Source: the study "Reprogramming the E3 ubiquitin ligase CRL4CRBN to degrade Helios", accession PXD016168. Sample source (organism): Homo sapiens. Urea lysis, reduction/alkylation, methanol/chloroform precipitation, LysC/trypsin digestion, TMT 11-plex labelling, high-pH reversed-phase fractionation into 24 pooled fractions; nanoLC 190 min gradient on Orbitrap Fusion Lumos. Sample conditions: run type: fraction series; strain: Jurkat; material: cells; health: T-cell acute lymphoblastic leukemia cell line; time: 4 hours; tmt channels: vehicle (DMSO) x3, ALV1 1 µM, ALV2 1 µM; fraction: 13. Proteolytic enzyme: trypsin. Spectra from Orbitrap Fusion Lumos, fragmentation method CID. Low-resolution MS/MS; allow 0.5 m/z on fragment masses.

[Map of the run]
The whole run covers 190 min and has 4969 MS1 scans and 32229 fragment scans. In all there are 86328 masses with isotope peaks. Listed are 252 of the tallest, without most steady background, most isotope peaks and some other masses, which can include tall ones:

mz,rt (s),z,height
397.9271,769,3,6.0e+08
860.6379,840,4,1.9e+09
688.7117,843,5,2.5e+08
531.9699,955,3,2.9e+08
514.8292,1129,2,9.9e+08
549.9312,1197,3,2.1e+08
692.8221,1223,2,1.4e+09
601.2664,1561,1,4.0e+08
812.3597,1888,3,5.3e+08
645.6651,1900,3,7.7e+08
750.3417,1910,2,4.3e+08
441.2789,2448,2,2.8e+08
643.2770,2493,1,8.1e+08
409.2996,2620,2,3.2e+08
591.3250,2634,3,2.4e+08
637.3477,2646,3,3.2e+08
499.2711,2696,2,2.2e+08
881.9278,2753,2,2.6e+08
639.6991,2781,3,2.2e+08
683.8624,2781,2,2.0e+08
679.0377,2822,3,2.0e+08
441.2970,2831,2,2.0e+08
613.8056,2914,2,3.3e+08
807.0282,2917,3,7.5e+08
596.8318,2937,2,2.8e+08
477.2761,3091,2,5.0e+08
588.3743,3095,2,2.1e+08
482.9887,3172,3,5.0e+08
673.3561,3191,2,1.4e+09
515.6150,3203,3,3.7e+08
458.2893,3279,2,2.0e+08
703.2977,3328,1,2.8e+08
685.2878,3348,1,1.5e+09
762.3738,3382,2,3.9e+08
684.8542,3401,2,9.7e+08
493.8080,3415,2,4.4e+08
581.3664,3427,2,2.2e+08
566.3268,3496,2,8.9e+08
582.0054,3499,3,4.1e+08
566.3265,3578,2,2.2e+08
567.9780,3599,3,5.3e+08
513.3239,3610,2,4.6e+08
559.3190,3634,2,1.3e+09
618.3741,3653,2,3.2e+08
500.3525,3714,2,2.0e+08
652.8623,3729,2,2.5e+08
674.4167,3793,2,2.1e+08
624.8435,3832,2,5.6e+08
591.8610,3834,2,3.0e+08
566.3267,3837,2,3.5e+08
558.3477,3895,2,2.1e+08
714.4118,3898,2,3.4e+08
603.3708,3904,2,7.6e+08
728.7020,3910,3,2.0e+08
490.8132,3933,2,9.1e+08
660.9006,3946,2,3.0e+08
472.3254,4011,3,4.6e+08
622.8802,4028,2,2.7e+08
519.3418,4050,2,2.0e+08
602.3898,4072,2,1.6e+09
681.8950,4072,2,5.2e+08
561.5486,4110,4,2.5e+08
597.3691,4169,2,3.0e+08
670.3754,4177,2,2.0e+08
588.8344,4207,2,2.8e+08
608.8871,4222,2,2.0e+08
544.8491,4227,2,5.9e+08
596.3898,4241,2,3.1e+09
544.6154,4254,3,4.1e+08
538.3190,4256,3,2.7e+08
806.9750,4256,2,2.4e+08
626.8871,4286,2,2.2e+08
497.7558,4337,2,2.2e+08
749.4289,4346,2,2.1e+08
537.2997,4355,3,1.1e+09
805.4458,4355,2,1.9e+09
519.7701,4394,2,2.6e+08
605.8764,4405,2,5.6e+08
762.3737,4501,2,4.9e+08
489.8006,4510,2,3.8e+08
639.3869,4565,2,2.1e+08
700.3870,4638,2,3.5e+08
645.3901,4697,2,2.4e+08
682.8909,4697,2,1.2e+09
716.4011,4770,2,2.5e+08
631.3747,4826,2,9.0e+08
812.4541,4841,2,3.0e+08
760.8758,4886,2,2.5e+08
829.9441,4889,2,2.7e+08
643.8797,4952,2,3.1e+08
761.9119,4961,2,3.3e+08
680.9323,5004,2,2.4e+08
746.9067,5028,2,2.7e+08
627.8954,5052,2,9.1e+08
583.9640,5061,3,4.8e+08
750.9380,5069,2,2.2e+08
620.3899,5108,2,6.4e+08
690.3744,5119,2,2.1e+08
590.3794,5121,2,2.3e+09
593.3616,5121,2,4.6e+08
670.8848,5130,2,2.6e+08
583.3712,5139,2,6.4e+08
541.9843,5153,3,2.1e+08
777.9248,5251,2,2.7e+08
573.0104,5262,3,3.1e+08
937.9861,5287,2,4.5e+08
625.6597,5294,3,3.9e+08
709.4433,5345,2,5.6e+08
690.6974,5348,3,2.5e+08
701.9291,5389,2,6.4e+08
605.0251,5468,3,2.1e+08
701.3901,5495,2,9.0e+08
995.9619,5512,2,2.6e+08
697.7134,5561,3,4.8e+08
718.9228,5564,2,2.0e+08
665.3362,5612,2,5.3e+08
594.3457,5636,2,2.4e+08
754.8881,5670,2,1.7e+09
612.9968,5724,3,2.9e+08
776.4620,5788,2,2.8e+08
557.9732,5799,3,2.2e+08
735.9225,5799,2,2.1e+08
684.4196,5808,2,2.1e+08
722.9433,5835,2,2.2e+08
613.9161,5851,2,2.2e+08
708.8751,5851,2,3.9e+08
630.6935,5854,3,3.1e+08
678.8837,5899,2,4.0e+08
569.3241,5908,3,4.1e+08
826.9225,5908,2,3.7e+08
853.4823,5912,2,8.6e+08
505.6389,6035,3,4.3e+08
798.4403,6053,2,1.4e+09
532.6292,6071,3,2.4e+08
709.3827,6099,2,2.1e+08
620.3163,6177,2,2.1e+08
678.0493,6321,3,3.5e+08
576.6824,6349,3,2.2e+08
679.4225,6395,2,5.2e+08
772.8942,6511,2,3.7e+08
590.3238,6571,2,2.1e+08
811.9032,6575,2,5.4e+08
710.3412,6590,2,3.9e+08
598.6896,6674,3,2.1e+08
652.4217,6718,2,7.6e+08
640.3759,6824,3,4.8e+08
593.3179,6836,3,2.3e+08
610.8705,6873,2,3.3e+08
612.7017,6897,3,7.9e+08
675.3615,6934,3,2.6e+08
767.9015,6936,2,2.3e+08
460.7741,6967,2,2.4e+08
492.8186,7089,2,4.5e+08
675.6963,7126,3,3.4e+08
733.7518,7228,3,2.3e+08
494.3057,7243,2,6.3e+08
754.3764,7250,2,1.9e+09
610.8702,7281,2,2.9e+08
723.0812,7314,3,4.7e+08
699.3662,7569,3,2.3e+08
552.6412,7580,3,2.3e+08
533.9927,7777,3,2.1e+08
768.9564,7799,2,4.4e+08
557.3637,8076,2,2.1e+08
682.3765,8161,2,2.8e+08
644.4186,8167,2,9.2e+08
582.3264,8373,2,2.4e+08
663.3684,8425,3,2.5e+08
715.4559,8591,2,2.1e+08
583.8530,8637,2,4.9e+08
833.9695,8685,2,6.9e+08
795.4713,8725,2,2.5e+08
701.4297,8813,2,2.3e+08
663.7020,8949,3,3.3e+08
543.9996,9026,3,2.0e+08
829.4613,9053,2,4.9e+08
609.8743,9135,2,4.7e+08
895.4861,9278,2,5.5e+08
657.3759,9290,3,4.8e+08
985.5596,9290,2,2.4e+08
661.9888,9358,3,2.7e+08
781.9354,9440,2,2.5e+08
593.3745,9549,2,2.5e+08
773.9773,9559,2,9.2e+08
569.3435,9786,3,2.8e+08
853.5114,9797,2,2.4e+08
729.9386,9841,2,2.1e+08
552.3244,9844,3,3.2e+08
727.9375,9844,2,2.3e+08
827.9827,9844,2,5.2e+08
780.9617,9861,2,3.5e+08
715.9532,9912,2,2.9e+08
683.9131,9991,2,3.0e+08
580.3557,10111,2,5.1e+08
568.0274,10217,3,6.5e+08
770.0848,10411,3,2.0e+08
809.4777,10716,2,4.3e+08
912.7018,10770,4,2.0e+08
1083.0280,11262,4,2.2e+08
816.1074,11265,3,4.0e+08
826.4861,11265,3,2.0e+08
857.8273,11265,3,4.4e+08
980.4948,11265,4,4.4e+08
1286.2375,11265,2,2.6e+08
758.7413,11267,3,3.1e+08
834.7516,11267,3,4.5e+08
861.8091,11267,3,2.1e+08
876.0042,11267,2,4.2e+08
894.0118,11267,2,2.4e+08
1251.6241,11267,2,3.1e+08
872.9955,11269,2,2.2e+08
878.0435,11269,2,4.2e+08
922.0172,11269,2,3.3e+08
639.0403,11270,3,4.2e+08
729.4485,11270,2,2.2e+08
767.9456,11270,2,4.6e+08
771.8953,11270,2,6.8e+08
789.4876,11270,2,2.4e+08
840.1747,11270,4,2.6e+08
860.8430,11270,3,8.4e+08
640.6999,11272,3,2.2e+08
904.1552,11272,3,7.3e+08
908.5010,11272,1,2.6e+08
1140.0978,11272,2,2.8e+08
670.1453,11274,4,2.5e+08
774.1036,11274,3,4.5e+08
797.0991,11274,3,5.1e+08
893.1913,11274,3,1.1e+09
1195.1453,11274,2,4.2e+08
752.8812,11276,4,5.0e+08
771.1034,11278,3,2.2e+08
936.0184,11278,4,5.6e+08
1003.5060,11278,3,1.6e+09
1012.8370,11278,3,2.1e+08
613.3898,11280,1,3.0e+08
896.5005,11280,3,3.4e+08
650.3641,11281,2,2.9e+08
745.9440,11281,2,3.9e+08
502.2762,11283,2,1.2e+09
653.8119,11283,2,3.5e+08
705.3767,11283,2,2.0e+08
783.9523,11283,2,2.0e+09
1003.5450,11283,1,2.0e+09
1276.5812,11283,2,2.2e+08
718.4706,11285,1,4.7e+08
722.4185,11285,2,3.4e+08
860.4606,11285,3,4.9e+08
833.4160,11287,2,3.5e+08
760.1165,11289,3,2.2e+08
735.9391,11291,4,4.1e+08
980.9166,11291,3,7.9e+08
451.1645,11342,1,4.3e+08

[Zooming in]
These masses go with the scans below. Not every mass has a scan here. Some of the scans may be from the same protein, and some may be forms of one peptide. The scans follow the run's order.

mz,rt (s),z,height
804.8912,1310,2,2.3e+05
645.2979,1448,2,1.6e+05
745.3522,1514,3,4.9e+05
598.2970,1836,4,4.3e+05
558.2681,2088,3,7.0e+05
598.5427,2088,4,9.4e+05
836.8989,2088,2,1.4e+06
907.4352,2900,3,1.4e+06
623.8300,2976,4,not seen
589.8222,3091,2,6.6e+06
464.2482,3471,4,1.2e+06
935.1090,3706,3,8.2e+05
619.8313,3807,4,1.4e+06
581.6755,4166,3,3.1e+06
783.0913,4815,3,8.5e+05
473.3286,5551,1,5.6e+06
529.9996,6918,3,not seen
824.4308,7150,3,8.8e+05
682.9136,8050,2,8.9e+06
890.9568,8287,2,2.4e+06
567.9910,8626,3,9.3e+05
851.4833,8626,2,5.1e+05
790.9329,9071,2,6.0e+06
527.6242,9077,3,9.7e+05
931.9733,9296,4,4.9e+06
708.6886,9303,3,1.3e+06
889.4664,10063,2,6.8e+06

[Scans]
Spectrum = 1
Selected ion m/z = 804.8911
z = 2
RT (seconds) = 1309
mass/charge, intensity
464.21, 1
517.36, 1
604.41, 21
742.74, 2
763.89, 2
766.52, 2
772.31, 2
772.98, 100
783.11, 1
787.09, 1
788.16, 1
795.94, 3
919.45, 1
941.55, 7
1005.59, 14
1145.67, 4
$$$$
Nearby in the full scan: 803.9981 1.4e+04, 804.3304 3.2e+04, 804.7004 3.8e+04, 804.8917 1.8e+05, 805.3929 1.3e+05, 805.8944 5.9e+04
Call: (+229.16)-SM(+15.99)PESLDSPTSGR [90%]
From: PDZ and LIM domain protein 5 (PDLIM5, Q96HC4)
Fragment matches: 517.36: y5, 604.41: y6, 795.94: parent-H2O^2, 1005.59: b7, 1145.67: y11

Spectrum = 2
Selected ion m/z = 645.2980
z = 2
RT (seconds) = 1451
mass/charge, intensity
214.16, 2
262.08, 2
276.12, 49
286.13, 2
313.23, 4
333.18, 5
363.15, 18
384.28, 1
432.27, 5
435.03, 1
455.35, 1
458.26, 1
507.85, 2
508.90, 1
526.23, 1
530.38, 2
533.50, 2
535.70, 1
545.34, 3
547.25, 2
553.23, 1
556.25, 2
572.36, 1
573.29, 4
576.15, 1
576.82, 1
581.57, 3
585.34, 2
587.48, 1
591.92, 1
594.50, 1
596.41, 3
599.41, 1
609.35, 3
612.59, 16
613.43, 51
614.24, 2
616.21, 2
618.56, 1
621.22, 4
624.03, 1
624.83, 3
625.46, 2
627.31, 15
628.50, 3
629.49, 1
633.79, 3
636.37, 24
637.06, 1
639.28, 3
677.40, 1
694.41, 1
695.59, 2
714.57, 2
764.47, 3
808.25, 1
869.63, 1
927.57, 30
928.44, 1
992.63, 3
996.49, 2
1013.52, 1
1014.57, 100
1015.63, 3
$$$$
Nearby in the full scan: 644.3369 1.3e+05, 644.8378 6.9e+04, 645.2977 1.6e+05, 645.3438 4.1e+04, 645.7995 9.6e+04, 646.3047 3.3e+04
Call: (+229.16)-SASTTSYSPC(+57.02) [98%]
From: Isoform 2 of REST corepressor 3 (RCOR3, Q9P2K3-2)
Fragment matches: 276.12: y2, 363.15: y3, 613.43: y5, 614.24: y5 iso1, 636.37: parent-H2O^2, 764.47: b6, 927.57: b7, 928.44: b7 iso1, 1014.57: b8, 1015.63: b8 iso1

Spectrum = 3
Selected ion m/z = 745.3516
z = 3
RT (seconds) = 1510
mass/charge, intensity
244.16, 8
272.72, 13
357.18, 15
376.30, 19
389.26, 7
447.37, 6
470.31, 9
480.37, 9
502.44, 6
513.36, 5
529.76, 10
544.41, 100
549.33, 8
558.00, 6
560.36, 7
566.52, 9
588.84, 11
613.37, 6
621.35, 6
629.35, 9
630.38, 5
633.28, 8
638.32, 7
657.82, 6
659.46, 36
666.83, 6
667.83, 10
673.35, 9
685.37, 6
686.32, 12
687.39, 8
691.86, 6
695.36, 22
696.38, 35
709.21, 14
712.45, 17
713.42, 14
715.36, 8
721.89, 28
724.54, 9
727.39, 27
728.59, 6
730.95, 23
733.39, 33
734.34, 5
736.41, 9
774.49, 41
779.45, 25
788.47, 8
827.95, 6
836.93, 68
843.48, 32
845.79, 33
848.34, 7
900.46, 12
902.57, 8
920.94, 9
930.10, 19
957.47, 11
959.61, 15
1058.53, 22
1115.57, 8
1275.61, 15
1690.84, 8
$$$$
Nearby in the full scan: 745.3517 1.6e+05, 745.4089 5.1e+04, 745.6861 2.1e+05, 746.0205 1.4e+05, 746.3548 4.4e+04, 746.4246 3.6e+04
Call: (+229.16)-GPEDSGAGGTGC(+57.02)GGADDPAK(+229.16) [99%]
From: Pituitary homeobox 1 (PITX1, P78337)
Fragment matches: 272.72: y3^2, 376.30: y1, 447.37: y2, 480.37: y8^2, 513.36: b3, 529.76: b10^2, 544.41: y3, 549.33: b11-H2O^2, 560.36: y9^2, 588.84: y10^2, 629.35: b12-H2O^2, 638.32: b12^2, 657.82: b13-H2O^2, 659.46: y4, 666.83: b13^2, 667.83: y12^2, 686.32: b14-H2O^2, 695.36: b14^2, 696.38: y13^2, 715.36: b5, 721.89: b15-H2O^2, 730.95: b15^2, 774.49: y5, 779.45: b16-H2O^2, 788.47: b16^2, 836.93: b17-H2O^2, 843.48: b7, 845.79: b17^2, 900.46: b8, 902.57: y7, 920.94: b19-H2O^2, 930.10: b19^2, 957.47: b9, 959.61: y8, 1058.53: b10, 1115.57: b11, 1275.61: b12, 1690.84: b17

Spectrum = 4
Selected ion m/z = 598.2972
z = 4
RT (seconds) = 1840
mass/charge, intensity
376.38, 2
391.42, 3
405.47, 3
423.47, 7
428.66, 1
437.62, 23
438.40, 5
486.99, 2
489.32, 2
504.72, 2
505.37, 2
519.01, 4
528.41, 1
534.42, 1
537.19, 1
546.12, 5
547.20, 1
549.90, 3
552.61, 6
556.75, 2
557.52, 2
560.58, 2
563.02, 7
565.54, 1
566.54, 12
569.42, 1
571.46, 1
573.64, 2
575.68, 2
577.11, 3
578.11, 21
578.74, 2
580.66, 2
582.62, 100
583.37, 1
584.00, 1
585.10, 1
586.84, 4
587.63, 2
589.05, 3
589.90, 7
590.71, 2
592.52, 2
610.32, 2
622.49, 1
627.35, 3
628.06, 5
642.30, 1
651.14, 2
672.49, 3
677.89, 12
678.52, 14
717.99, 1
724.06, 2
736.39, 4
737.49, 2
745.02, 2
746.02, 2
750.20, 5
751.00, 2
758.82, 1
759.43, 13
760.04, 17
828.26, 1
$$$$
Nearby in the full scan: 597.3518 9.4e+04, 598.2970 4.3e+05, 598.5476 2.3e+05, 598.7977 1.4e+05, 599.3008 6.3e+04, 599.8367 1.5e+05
Call: (+229.16)-M(+15.99)MNGGHYTYSENRVEK(+229.16) [60%]; or (+229.16)-MM(+15.99)NGGHYTYSENRVEK(+229.16) [35%]
From: Parkinson disease protein 7 (PARK7, Q99497)
Fragment matches (best match): 376.38: y1, 437.62: b6^2 or y5^2, 505.37: y2, 627.35: y8^2, 677.89: y9^2, 736.39: b5, 737.49: b5 iso1

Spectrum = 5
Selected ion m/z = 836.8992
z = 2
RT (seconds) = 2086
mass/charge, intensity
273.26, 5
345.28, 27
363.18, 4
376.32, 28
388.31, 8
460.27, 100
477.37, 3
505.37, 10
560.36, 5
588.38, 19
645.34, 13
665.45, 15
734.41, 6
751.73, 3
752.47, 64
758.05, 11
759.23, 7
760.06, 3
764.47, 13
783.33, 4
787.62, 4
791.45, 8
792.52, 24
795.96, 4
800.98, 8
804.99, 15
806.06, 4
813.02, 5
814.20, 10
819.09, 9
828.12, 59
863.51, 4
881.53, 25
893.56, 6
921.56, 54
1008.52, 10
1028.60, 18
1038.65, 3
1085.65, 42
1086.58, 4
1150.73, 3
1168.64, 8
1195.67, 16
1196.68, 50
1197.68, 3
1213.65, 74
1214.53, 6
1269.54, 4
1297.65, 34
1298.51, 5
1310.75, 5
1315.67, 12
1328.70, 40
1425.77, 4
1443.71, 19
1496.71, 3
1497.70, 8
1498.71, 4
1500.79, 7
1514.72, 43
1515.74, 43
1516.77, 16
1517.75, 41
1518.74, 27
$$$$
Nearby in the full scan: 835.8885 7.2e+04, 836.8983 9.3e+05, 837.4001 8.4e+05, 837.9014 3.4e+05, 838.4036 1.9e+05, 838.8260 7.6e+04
Call: (+229.16)-DDQGFESC(+57.02)EK(+229.16) [99%]
From: Little elongation complex subunit 2 (ICE2, Q659A1)
Fragment matches: 345.28: b1, 376.32: y1, 460.27: b2, 505.37: y2, 560.36: a3, 588.38: b3, 645.34: b4, 665.45: y3, 734.41: y4-H2O, 752.47: y4, 764.47: a5, 792.52: b5, 828.12: parent-H2O^2, 863.51: y5-H2O, 881.53: y5, 893.56: a6, 921.56: b6, 1008.52: b7, 1028.60: y6, 1085.65: y7, 1086.58: y7 iso1, 1168.64: b8, 1195.67: y8-H2O, 1196.68: y8-NH3, 1197.68: y8-NH3 iso1, 1213.65: y8, 1214.53: y8 iso1, 1269.54: a9, 1297.65: b9, 1298.51: b9 iso1, 1310.75: y9-H2O, 1328.70: y9

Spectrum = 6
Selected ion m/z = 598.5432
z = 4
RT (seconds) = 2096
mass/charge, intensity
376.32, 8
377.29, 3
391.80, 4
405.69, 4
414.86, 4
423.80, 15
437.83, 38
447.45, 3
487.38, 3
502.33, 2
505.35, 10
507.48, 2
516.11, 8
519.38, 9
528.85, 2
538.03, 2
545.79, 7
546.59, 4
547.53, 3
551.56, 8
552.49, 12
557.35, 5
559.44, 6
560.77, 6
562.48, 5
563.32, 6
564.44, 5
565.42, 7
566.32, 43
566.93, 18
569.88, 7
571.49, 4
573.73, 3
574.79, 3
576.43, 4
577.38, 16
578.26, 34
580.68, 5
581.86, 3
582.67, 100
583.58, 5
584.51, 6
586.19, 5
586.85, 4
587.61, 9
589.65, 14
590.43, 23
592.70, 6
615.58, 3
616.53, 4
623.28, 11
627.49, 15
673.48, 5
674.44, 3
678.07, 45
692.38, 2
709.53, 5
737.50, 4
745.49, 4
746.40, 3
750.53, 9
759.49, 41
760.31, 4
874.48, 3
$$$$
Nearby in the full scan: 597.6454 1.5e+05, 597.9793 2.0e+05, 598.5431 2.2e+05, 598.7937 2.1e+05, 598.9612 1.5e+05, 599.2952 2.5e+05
Call: (+229.16)-M(+15.99)MN(+0.98)GGHYTYSENRVEK(+229.16) [80%]; or (+229.16)-MM(+15.99)N(+0.98)GGHYTYSENRVEK(+229.16) [15%]
From: Parkinson disease protein 7 (PARK7, Q99497)
Fragment matches (best match): 376.32: y1, 437.83: b6^2 or y5^2, 505.35: y2, 519.38: b7^2, 552.49: y11^3, 590.43: y13^3, 623.28: b3, 627.49: y8^2, 678.07: y9^2, 750.53: b11-H2O^2 or y10-H2O^2, 759.49: y10^2 or b11^2

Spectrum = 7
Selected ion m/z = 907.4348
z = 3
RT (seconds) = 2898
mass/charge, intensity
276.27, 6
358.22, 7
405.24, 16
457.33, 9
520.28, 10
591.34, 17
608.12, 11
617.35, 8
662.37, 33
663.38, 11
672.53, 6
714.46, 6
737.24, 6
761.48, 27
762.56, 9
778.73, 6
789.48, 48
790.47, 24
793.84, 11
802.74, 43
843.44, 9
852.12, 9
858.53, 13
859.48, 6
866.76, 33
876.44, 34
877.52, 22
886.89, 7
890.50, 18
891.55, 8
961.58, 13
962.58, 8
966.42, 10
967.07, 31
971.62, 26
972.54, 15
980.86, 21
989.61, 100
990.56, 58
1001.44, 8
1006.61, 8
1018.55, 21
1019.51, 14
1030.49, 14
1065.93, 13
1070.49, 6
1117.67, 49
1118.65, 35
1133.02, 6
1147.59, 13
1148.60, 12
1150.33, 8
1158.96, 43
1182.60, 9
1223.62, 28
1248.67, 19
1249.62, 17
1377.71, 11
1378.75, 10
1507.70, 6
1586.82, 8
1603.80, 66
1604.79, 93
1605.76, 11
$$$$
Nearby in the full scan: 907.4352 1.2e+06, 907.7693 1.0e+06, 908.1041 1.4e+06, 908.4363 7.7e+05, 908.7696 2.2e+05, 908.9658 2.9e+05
Call: QVC(+57.02)GDSIK(+229.16)PEETEQEVAADETR [99%]
From: Target of EGR1 protein 1 (TOE1, Q96GM8)
Fragment matches: 276.27: y2, 405.24: y3, 520.28: y4, 591.34: y5, 608.12: b9^2, 662.37: y6, 663.38: y6 iso1, 672.53: b10^2, 737.24: b11^2, 761.48: y7, 762.56: y7 iso1, 802.74: y14^2, 852.12: b13^2, 890.50: y8, 891.55: y8 iso1, 971.62: b15-H2O^2, 980.86: b15^2 or y15^2, 1001.44: y9-NH3, 1018.55: y9, 1019.51: y9 iso1, 1030.49: b16^2, 1065.93: b17^2, 1117.67: b8, 1118.65: b8 iso1, 1147.59: y10, 1148.60: y10 iso1, 1158.96: b19^2, 1248.67: y11, 1249.62: y11 iso1, 1377.71: y12, 1378.75: y12 iso1, 1603.80: y14

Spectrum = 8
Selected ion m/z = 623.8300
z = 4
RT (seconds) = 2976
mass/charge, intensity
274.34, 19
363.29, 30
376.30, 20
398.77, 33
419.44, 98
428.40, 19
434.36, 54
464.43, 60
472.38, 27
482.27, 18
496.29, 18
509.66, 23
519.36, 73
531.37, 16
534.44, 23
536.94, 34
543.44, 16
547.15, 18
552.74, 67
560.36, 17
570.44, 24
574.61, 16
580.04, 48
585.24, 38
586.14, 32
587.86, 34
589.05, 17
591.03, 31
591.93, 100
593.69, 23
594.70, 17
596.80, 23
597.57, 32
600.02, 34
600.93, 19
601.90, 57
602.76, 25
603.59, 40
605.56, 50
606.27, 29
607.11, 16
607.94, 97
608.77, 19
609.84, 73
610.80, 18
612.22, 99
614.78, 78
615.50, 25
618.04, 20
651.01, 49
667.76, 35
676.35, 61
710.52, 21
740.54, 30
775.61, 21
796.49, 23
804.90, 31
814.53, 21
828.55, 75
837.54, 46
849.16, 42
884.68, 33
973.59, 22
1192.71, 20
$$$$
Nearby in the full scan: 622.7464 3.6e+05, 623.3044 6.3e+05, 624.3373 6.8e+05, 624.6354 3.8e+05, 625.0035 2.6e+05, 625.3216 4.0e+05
Call: (+229.16)-DHNEAM(+15.99)K(+229.16)PEEPPQNLLR [99%]
From: Protein-L-isoaspartate O-methyltransferase domain-containing protein 1 (PCMTD1, Q96MG8)
Fragment matches: 363.29: b4^2, 398.77: b5^2, 419.44: y7^2, 472.38: b6^2, 482.27: b2, 552.74: b10^3, 585.24: b11^3, 596.80: y10^2, 651.01: b7^2, 740.54: y6, 775.61: y11^2, 796.49: b5, 828.55: b10^2, 837.54: y7, 849.16: y12^2, 884.68: y13^2, 1192.71: y10

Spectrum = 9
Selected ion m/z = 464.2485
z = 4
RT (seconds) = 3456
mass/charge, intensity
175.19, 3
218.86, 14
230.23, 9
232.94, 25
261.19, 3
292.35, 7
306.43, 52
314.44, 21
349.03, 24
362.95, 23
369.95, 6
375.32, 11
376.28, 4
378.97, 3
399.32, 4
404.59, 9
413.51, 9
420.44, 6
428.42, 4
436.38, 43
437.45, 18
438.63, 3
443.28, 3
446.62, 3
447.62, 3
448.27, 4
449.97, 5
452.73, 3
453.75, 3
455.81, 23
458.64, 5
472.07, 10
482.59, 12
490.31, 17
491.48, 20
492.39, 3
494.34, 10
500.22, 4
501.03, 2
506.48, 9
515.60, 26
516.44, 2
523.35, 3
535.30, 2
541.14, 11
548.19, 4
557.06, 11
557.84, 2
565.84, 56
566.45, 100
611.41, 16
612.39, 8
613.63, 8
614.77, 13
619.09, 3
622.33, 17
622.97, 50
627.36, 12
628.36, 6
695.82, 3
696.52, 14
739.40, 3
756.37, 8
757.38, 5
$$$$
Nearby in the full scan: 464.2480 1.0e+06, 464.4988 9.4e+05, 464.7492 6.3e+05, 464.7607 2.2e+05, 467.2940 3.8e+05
Call: (+229.16)-PHFITSSVEHDSIR [99%]
From: Selenocysteine lyase (SCLY, Q96I15)
Fragment matches: 175.19: y1, 232.94: b2^2, 306.43: b3^2, 314.44: y5^2, 362.95: b4^2, 375.32: y3, 413.51: b5^2, 428.42: y7^2, 436.38: a2, 455.81: b10^3, 472.07: y8^2, 490.31: y4, 491.48: b7-H2O^2, 506.48: y9-H2O^2, 515.60: y9^2, 565.84: y10^2, 611.41: b3, 612.39: b3 iso1, 614.77: b9^2, 622.33: y11^2, 627.36: y5, 628.36: y5 iso1, 739.40: y6-NH3, 756.37: y6

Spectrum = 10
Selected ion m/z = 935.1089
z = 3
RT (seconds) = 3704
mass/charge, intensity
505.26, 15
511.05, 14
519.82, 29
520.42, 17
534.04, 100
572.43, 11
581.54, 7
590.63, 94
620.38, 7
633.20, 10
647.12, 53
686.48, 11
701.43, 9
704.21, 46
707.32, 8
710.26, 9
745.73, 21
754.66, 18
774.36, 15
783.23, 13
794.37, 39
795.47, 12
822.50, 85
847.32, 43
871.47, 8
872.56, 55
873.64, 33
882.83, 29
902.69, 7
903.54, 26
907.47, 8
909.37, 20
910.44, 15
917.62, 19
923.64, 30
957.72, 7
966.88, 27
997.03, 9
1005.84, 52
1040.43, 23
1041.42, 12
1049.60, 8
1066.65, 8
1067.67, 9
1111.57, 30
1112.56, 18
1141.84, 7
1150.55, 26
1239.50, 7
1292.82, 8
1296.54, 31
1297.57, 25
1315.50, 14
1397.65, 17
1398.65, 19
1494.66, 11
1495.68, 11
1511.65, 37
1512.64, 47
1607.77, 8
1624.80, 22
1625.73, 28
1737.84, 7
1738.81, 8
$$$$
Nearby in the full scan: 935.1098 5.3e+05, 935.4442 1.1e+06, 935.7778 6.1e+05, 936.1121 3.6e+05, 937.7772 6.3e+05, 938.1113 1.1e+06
Call: (+229.16)-TAGINADGHLINTGQAMDSSDNSER [99%]
From: Transcription factor Sp3 (SP3, Q02447)
Fragment matches: 505.26: y4, 534.04: b9^2, 572.43: b4, 590.63: b10^2, 647.12: b11^2, 686.48: b5, 704.21: b12^2, 707.32: y6, 754.66: b13^2, 783.23: b14^2, 794.37: y7, 795.47: y7 iso1, 847.32: b15^2, 872.56: b7, 873.64: b7 iso1, 882.83: b16^2, 909.37: y8, 910.44: y8 iso1, 966.88: y18^2, 1005.84: b18^2, 1040.43: y9, 1041.42: y9 iso1, 1066.65: b9, 1111.57: y10, 1112.56: y10 iso1, 1239.50: y11, 1292.82: b11, 1296.54: y12, 1297.57: y12 iso1, 1315.50: b24^2, 1397.65: y13, 1494.66: y14-NH3, 1495.68: y14-NH3 iso1, 1511.65: y14, 1607.77: y15-NH3, 1624.80: y15, 1737.84: y16, 1738.81: y16 iso1

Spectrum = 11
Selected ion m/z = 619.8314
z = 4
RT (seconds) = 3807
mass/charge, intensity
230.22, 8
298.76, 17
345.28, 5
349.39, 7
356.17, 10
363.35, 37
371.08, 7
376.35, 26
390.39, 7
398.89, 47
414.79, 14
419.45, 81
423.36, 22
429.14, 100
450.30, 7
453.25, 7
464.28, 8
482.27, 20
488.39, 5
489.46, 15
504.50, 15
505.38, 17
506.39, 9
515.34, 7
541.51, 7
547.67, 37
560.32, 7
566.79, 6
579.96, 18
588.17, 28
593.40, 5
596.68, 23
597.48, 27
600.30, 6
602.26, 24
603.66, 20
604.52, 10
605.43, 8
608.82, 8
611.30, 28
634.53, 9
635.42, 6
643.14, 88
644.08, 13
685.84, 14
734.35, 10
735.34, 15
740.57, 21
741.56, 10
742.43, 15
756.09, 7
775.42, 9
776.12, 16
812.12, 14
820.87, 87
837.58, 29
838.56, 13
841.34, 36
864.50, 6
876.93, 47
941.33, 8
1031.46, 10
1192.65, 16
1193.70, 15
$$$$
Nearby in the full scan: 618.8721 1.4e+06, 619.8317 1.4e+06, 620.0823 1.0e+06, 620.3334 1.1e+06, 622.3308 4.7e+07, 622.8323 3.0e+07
Relative to scan 8, the neutral mass is about 15.99 Da lighter. Recurring here: scan 8's b2, b4^2, b5^2, y6, y7, y7^2, y10 and y11^2. Moved by the same mass, divided by the ion's charge: that scan's b10^2 to 820.87, b10^3 to 547.67, b11^3 to 579.96, y12^2 to 841.34, y13^2 to 876.93.
Call: (+229.16)-DHNEAMK(+229.16)PEEPPQNLLR [99%]
From: Protein-L-isoaspartate O-methyltransferase domain-containing protein 1 (PCMTD1, Q96MG8)
Fragment matches: 298.76: b3^2, 345.28: b1, 363.35: b4^2, 371.08: y6^2, 398.89: b5^2, 419.45: y7^2, 482.27: b2, 504.50: b9^3, 515.34: y4, 547.67: b10^3, 579.96: b11^3, 643.14: b7^2 or y5, 740.57: y6, 741.56: y6 iso1, 756.09: b9^2, 775.42: y11^2, 820.87: b10^2, 837.58: y7, 838.56: y7 iso1, 841.34: y12^2, 876.93: y13^2, 941.33: y14^2, 1192.65: y10, 1193.70: y10 iso1

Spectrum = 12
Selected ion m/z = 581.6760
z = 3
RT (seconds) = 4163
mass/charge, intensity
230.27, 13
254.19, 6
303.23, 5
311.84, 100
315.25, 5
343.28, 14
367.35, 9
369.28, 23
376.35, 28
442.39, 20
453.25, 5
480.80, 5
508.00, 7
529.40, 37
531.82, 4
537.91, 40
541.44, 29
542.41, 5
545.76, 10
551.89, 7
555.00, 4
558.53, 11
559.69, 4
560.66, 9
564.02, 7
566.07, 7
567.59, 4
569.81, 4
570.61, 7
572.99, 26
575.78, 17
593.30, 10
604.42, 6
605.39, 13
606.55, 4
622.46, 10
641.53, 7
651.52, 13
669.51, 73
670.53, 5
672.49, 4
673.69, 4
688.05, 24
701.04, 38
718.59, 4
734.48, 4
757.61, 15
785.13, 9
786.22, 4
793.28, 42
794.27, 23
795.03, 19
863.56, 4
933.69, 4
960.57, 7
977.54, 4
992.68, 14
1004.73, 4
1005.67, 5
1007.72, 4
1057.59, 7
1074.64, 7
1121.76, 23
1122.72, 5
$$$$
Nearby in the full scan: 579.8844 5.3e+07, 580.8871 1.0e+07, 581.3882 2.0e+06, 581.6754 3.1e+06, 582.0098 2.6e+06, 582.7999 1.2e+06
Call: (+229.16)-IVVQPPEEPRPPR [99%]
From: Carabin (TBC1D10C, Q8IV04)
Fragment matches: 254.19: y2-H2O, 311.84: y5^2, 315.25: a1, 343.28: b1, 367.35: y6-H2O^2, 369.28: y3, 376.35: y6^2, 442.39: b2, 537.91: y9^2, 541.44: b3, 542.41: b3 iso1, 575.78: parent-H2O^3, 604.42: y5-H2O, 605.39: y5-NH3, 606.55: y5-NH3 iso1, 622.46: y5, 641.53: a4, 651.52: y11^2 or b4-H2O, 669.51: b4, 670.53: b4 iso1, 688.05: b10^2, 701.04: y12^2, 734.48: y6-NH3, 785.13: b12^2, 960.57: y8-NH3, 977.54: y8, 992.68: b7, 1057.59: y9-NH3, 1074.64: y9, 1121.76: b8, 1122.72: b8 iso1

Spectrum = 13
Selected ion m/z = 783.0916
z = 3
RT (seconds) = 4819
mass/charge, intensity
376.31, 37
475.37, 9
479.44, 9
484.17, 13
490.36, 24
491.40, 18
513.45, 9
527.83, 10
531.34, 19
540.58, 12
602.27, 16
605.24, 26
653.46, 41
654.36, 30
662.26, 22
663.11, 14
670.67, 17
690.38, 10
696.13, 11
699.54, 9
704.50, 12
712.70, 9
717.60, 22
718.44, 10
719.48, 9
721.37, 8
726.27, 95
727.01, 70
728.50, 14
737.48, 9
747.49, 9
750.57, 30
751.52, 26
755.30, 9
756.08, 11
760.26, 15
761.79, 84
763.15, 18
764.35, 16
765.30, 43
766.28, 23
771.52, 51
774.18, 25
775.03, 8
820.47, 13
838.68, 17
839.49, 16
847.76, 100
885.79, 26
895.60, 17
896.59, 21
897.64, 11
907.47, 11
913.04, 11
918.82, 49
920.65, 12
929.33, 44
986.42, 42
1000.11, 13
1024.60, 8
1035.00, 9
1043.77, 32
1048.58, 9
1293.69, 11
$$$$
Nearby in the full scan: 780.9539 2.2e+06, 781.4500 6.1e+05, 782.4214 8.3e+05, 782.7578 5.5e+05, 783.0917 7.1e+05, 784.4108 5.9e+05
Call: no reliable match

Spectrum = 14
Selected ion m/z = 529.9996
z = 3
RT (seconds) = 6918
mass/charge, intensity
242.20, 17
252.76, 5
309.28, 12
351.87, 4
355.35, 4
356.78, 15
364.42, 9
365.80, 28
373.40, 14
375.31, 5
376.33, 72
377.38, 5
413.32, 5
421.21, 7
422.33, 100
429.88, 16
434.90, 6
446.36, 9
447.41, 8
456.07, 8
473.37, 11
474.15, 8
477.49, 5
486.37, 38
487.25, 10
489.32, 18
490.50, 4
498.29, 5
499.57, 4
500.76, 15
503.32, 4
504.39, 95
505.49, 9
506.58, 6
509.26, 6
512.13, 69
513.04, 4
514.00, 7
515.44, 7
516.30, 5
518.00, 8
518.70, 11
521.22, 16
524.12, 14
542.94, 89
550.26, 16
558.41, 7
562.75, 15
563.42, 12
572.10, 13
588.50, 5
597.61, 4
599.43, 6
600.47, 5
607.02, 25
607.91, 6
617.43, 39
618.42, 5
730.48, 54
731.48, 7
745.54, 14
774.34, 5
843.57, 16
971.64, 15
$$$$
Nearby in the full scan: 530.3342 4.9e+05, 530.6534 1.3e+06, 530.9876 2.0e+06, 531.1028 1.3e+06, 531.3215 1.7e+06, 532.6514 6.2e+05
Call: (+229.16)-SAQTILQLQK(+229.16) [99%]
From: Transmembrane and coiled-coil domains protein 1 (TMCC1, O94876)
Fragment matches: 252.76: y2^2, 309.28: y3^2 or b4^2, 356.78: b5-H2O^2, 365.80: b5^2, 373.40: y4^2, 376.33: y1, 377.38: y1 iso1, 413.32: b6-H2O^2, 422.33: b6^2, 429.88: y5^2, 498.29: b3-H2O, 504.39: y2, 505.49: y2 iso1, 524.12: parent-H2O^3, 542.94: b8^2, 607.02: b9^2, 617.43: y3 or b4, 730.48: b5, 731.48: b5 iso1, 745.54: y4, 843.57: b6, 971.64: b7 or y6

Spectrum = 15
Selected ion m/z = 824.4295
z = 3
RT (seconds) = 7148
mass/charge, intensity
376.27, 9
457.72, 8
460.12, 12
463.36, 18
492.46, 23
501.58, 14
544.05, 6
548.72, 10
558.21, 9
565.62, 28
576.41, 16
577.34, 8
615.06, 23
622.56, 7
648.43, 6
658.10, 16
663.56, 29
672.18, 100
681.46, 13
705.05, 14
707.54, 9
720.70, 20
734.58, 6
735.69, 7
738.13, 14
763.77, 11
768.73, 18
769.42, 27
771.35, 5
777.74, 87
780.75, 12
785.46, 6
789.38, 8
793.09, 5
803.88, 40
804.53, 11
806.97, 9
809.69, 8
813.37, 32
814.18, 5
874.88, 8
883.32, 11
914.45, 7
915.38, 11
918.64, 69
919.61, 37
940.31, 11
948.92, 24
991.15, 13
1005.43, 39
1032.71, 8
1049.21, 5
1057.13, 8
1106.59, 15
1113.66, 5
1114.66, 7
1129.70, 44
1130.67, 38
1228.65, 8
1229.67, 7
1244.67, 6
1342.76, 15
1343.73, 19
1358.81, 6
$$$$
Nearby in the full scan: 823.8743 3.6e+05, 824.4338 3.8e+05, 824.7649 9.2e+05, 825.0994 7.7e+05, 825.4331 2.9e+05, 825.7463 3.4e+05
Call: (+229.16)-FDVGHESINNPNPNMLSK(+229.16) [99%]
From: Regulator of G-protein signaling 12 (RGS12, O14924)
Fragment matches: 376.27: y1, 457.72: b6^2, 460.12: y6^2, 463.36: y2, 492.46: b2 or b7-H2O^2, 501.58: b7^2, 558.21: b8^2, 565.62: y8^2, 576.41: y3, 577.34: y3 iso1, 615.06: b9^2, 622.56: y9^2, 648.43: b4, 672.18: b10^2, 707.54: y4, 720.70: b11^2, 777.74: b12^2, 785.46: b5, 804.53: y5-NH3, 883.32: b14^2, 914.45: b6, 918.64: y6, 919.61: y6 iso1, 948.92: b15^2, 1005.43: b16^2, 1032.71: y7, 1114.66: b8, 1129.70: y8, 1130.67: y8 iso1, 1228.65: b9, 1229.67: b9 iso1, 1342.76: b10

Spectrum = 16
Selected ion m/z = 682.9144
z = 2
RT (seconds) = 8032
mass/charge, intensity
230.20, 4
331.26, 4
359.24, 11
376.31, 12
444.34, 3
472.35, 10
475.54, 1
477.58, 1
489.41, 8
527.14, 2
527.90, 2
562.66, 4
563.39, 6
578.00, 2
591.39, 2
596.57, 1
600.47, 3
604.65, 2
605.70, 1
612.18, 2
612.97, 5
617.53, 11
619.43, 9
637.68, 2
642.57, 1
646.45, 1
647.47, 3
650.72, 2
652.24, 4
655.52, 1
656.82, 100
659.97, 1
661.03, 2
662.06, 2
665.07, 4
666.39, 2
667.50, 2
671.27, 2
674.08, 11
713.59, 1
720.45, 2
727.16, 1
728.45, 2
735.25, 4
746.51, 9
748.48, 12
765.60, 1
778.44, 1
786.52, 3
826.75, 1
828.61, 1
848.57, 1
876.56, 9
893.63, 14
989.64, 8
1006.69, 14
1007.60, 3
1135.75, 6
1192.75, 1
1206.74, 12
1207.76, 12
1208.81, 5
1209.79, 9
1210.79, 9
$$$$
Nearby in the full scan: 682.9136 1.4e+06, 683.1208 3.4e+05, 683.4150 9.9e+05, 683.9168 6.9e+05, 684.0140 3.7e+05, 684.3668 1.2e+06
Call: (+229.16)-ELFEQLK(+229.16) [99%]
From: GON-4-like protein (GON4L, Q3T8J9) (or a close relative)
Fragment matches: 331.26: a1, 359.24: b1, 376.31: y1, 444.34: a2, 472.35: b2, 489.41: y2, 600.47: y3-NH3, 617.53: y3, 619.43: b3, 674.08: parent-H2O^2, 746.51: y4, 748.48: b4, 876.56: b5, 893.63: y5, 1006.69: y6, 1007.60: y6 iso1

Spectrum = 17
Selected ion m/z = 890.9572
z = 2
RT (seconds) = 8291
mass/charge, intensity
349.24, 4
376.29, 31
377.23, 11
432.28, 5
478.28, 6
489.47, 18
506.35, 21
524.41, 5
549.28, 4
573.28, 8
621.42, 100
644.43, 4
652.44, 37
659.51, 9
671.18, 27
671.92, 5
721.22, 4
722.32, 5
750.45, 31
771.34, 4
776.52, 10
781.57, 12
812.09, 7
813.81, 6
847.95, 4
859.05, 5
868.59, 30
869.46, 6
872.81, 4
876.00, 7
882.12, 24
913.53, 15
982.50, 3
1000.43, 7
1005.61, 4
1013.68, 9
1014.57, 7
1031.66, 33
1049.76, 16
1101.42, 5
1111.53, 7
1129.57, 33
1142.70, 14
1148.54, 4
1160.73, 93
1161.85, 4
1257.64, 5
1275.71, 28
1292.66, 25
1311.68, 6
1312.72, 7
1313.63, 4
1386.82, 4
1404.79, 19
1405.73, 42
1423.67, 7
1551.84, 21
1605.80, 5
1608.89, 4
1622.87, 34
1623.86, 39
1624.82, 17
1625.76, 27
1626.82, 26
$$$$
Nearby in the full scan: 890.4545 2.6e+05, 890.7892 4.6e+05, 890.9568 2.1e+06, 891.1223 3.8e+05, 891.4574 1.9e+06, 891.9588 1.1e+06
Call: (+229.16)-FEDEYSEYLK(+229.16) [99%]
From: Peptidyl-prolyl cis-trans isomerase-like 3 (PPIL3, Q9H2H8)
Fragment matches: 349.24: a1, 376.29: y1, 478.28: a2, 489.47: y2, 506.35: b2, 621.42: b3, 652.44: y3, 750.45: b4, 781.57: y4, 868.59: y5, 869.46: y5 iso1, 882.12: parent-H2O^2, 913.53: b5, 982.50: b6-H2O, 1000.43: b6, 1013.68: y6-H2O, 1031.66: y6, 1111.53: b7-H2O, 1129.57: b7, 1142.70: y7-H2O, 1160.73: y7, 1161.85: y7 iso1, 1257.64: y8-H2O, 1275.71: y8, 1292.66: b8, 1386.82: y9-H2O, 1404.79: y9, 1405.73: b9

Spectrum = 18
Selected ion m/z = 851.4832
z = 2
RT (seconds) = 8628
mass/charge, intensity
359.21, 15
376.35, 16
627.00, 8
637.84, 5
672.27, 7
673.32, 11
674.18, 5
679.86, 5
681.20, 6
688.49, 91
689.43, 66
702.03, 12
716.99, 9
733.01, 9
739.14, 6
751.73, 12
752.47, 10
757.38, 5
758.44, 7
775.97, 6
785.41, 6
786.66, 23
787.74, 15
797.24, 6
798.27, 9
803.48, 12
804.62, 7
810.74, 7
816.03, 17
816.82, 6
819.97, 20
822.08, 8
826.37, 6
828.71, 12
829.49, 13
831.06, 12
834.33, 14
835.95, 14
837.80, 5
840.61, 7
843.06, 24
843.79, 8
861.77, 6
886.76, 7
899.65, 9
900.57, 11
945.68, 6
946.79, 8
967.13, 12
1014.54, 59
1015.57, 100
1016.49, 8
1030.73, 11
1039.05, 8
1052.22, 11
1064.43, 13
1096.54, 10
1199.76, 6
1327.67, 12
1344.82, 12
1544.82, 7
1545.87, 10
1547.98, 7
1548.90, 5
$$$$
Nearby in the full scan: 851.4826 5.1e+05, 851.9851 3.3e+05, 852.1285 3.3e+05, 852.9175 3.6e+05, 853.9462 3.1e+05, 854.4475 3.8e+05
Call: (+229.16)-EWQLLDPSQK(+229.16) [99%]
From: Zinc finger protein 84 (ZNF84, P51523)
Fragment matches: 359.21: b1, 376.35: y1, 673.32: b3, 674.18: b3 iso1, 688.49: y4, 758.44: a4, 785.41: y5-H2O, 786.66: b4, 787.74: b4 iso1, 803.48: y5, 804.62: y5 iso1, 899.65: b5, 1014.54: b6

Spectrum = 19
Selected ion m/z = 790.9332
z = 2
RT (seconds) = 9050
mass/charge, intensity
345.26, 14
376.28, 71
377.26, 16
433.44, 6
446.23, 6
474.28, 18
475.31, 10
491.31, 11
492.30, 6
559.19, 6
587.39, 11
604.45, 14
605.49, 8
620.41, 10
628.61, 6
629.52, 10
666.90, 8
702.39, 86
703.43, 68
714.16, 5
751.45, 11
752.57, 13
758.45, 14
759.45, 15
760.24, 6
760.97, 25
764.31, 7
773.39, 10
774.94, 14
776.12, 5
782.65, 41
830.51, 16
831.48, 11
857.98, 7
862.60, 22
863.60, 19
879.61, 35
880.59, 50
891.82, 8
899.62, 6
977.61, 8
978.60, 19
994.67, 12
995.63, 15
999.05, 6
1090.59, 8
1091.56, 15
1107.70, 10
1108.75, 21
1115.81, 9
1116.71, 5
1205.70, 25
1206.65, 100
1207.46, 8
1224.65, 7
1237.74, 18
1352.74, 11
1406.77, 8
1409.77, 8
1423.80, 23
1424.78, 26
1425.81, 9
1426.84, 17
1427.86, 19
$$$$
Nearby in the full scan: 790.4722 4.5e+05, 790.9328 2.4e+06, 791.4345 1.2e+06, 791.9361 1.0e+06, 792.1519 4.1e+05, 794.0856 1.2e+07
Call: (+229.16)-DELDQFLDK(+229.16) [99%]
From: Ribosome biogenesis protein BOP1 (BOP1, Q14137)
Fragment matches: 345.26: b1, 376.28: y1, 377.26: y1 iso1, 446.23: a2, 474.28: b2, 491.31: y2, 587.39: b3, 604.45: y3, 605.49: y3 iso1, 702.39: b4, 751.45: y4, 830.51: b5, 831.48: b5 iso1, 879.61: y5, 977.61: b6 or y6-NH3, 994.67: y6, 1090.59: b7, 1107.70: y7, 1205.70: b8

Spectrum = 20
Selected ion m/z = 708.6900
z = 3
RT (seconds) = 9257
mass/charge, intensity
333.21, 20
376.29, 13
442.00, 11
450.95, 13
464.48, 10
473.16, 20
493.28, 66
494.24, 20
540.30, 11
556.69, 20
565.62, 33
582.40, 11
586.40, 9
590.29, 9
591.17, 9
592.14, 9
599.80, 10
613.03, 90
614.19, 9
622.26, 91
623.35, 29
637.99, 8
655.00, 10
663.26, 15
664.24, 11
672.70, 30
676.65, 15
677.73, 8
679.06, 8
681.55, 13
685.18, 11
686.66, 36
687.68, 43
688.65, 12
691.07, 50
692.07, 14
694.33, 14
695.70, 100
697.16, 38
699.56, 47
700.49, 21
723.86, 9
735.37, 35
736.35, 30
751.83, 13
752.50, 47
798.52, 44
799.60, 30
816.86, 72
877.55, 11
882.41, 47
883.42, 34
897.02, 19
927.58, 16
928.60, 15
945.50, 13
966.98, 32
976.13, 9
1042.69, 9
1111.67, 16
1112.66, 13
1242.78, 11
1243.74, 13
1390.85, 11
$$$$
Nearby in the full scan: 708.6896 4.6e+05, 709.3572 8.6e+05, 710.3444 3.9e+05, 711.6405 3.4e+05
Call: (+229.16)-ENLLVEDSLM(+15.99)IEC(+57.02)SAR [99%]
From: Heat shock 70 kDa protein 14 (HSPA14, Q0VDF9)
Fragment matches: 333.21: y3, 473.16: b2, 493.28: y4, 494.24: y4 iso1, 565.62: b8^2, 586.40: b3, 590.29: y10-H2O^2, 613.03: b9-H2O^2, 622.26: y5, 623.35: y5 iso1, 655.00: y11-H2O^2, 686.66: b10-H2O^2, 695.70: b10^2, 699.56: b4, 700.49: b4 iso1, 735.37: y6, 751.83: b11^2, 798.52: b5, 816.86: b12^2, 882.41: y7, 927.58: b6, 1042.69: b7, 1242.78: b9

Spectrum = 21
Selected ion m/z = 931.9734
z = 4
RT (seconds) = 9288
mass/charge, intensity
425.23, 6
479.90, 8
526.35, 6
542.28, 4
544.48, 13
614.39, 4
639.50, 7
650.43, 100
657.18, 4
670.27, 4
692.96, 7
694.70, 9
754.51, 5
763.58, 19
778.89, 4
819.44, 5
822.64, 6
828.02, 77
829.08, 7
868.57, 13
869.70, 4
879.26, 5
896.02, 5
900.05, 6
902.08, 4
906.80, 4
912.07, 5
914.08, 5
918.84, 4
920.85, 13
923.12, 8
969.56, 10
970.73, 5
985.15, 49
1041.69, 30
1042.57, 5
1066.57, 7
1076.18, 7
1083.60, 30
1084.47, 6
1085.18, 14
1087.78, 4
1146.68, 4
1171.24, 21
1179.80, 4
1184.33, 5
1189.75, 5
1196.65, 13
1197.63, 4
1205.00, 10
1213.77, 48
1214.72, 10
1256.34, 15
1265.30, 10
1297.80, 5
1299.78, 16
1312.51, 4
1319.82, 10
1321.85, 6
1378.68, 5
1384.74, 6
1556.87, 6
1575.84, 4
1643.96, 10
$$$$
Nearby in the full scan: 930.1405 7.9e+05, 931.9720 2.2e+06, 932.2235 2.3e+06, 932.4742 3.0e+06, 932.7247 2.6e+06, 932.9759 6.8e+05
Call: (+229.16)-IK(+229.16)EEEPDPEEWQLSGDSTLNTNDLTHLR [99%]
From: Transcription factor Sp3 (SP3, Q02447)
Fragment matches: 425.23: y3, 479.90: b4^2, 526.35: y4, 544.48: b5^2, 639.50: y5, 650.43: b7^2, 692.96: y12^2, 754.51: y6, 763.58: b9^2, 778.89: y14^2, 822.64: y15^2, 828.02: b10^2, 868.57: y7, 869.70: y7 iso1, 879.26: y16^2, 920.85: b11^2, 923.12: y24^3, 969.56: y8, 970.73: y8 iso1, 985.15: b12^2, 1041.69: b13^2, 1066.57: y9-NH3, 1076.18: b14-H2O^2, 1083.60: y9, 1084.47: y9 iso1, 1085.18: b14^2, 1087.78: b5, 1171.24: b16^2, 1196.65: y10, 1197.63: y10 iso1, 1213.77: y21^2, 1256.34: b18-H2O^2, 1265.30: b18^2, 1297.80: y11, 1299.78: b7, 1319.82: y23^2, 1321.85: b19^2, 1384.74: y12, 1556.87: y14, 1643.96: y15

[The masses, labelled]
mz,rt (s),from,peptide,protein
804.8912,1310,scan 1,(+229.16)-SM(+15.99)PESLDSPTSGR,PDLIM5
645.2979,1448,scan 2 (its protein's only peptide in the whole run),(+229.16)-SASTTSYSPC(+57.02),RCOR3 (rests on one peptide)
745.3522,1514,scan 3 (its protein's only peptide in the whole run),(+229.16)-GPEDSGAGGTGC(+57.02)GGADDPAK(+229.16),PITX1 (rests on one peptide)
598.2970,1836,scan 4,(+229.16)-M(+15.99)MNGGHYTYSENRVEK(+229.16) (site uncertain),PARK7
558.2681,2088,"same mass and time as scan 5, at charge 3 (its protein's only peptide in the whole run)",(+229.16)-DDQGFESC(+57.02)EK(+229.16),ICE2 (rests on one peptide)
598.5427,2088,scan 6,(+229.16)-M(+15.99)MN(+0.98)GGHYTYSENRVEK(+229.16) (site uncertain),PARK7
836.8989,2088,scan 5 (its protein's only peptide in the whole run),(+229.16)-DDQGFESC(+57.02)EK(+229.16),ICE2 (rests on one peptide)
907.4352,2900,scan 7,QVC(+57.02)GDSIK(+229.16)PEETEQEVAADETR,TOE1
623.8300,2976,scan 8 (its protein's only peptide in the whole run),(+229.16)-DHNEAM(+15.99)K(+229.16)PEEPPQNLLR,PCMTD1 (rests on one peptide)
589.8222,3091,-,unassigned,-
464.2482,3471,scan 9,(+229.16)-PHFITSSVEHDSIR,SCLY
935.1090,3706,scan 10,(+229.16)-TAGINADGHLINTGQAMDSSDNSER,SP3
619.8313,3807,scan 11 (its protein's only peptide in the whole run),(+229.16)-DHNEAMK(+229.16)PEEPPQNLLR,PCMTD1 (rests on one peptide)
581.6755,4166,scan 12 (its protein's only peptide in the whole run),(+229.16)-IVVQPPEEPRPPR,TBC1D10C (rests on one peptide)
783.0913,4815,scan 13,unassigned,-
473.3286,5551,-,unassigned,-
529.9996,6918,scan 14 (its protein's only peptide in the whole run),(+229.16)-SAQTILQLQK(+229.16),TMCC1 (rests on one peptide)
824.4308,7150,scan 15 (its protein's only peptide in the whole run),(+229.16)-FDVGHESINNPNPNMLSK(+229.16),RGS12 (rests on one peptide)
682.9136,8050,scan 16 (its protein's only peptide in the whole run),(+229.16)-ELFEQLK(+229.16),GON4L (or a close relative) (rests on one peptide)
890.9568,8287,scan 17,(+229.16)-FEDEYSEYLK(+229.16),PPIL3
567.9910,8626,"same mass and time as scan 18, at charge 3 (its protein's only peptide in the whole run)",(+229.16)-EWQLLDPSQK(+229.16),ZNF84 (rests on one peptide)
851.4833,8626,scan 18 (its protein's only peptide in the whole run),(+229.16)-EWQLLDPSQK(+229.16),ZNF84 (rests on one peptide)
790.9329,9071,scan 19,(+229.16)-DELDQFLDK(+229.16),BOP1
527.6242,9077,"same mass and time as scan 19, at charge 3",(+229.16)-DELDQFLDK(+229.16),BOP1
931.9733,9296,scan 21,(+229.16)-IK(+229.16)EEEPDPEEWQLSGDSTLNTNDLTHLR,SP3
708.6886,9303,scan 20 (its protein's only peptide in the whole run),(+229.16)-ENLLVEDSLM(+15.99)IEC(+57.02)SAR,HSPA14 (rests on one peptide)
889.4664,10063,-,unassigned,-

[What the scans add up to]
- Scans 10 and 21: 2 peptides of Transcription factor Sp3 (SP3, Q02447). These scans cover residues 287-311 and 550-577 of its 781 residues.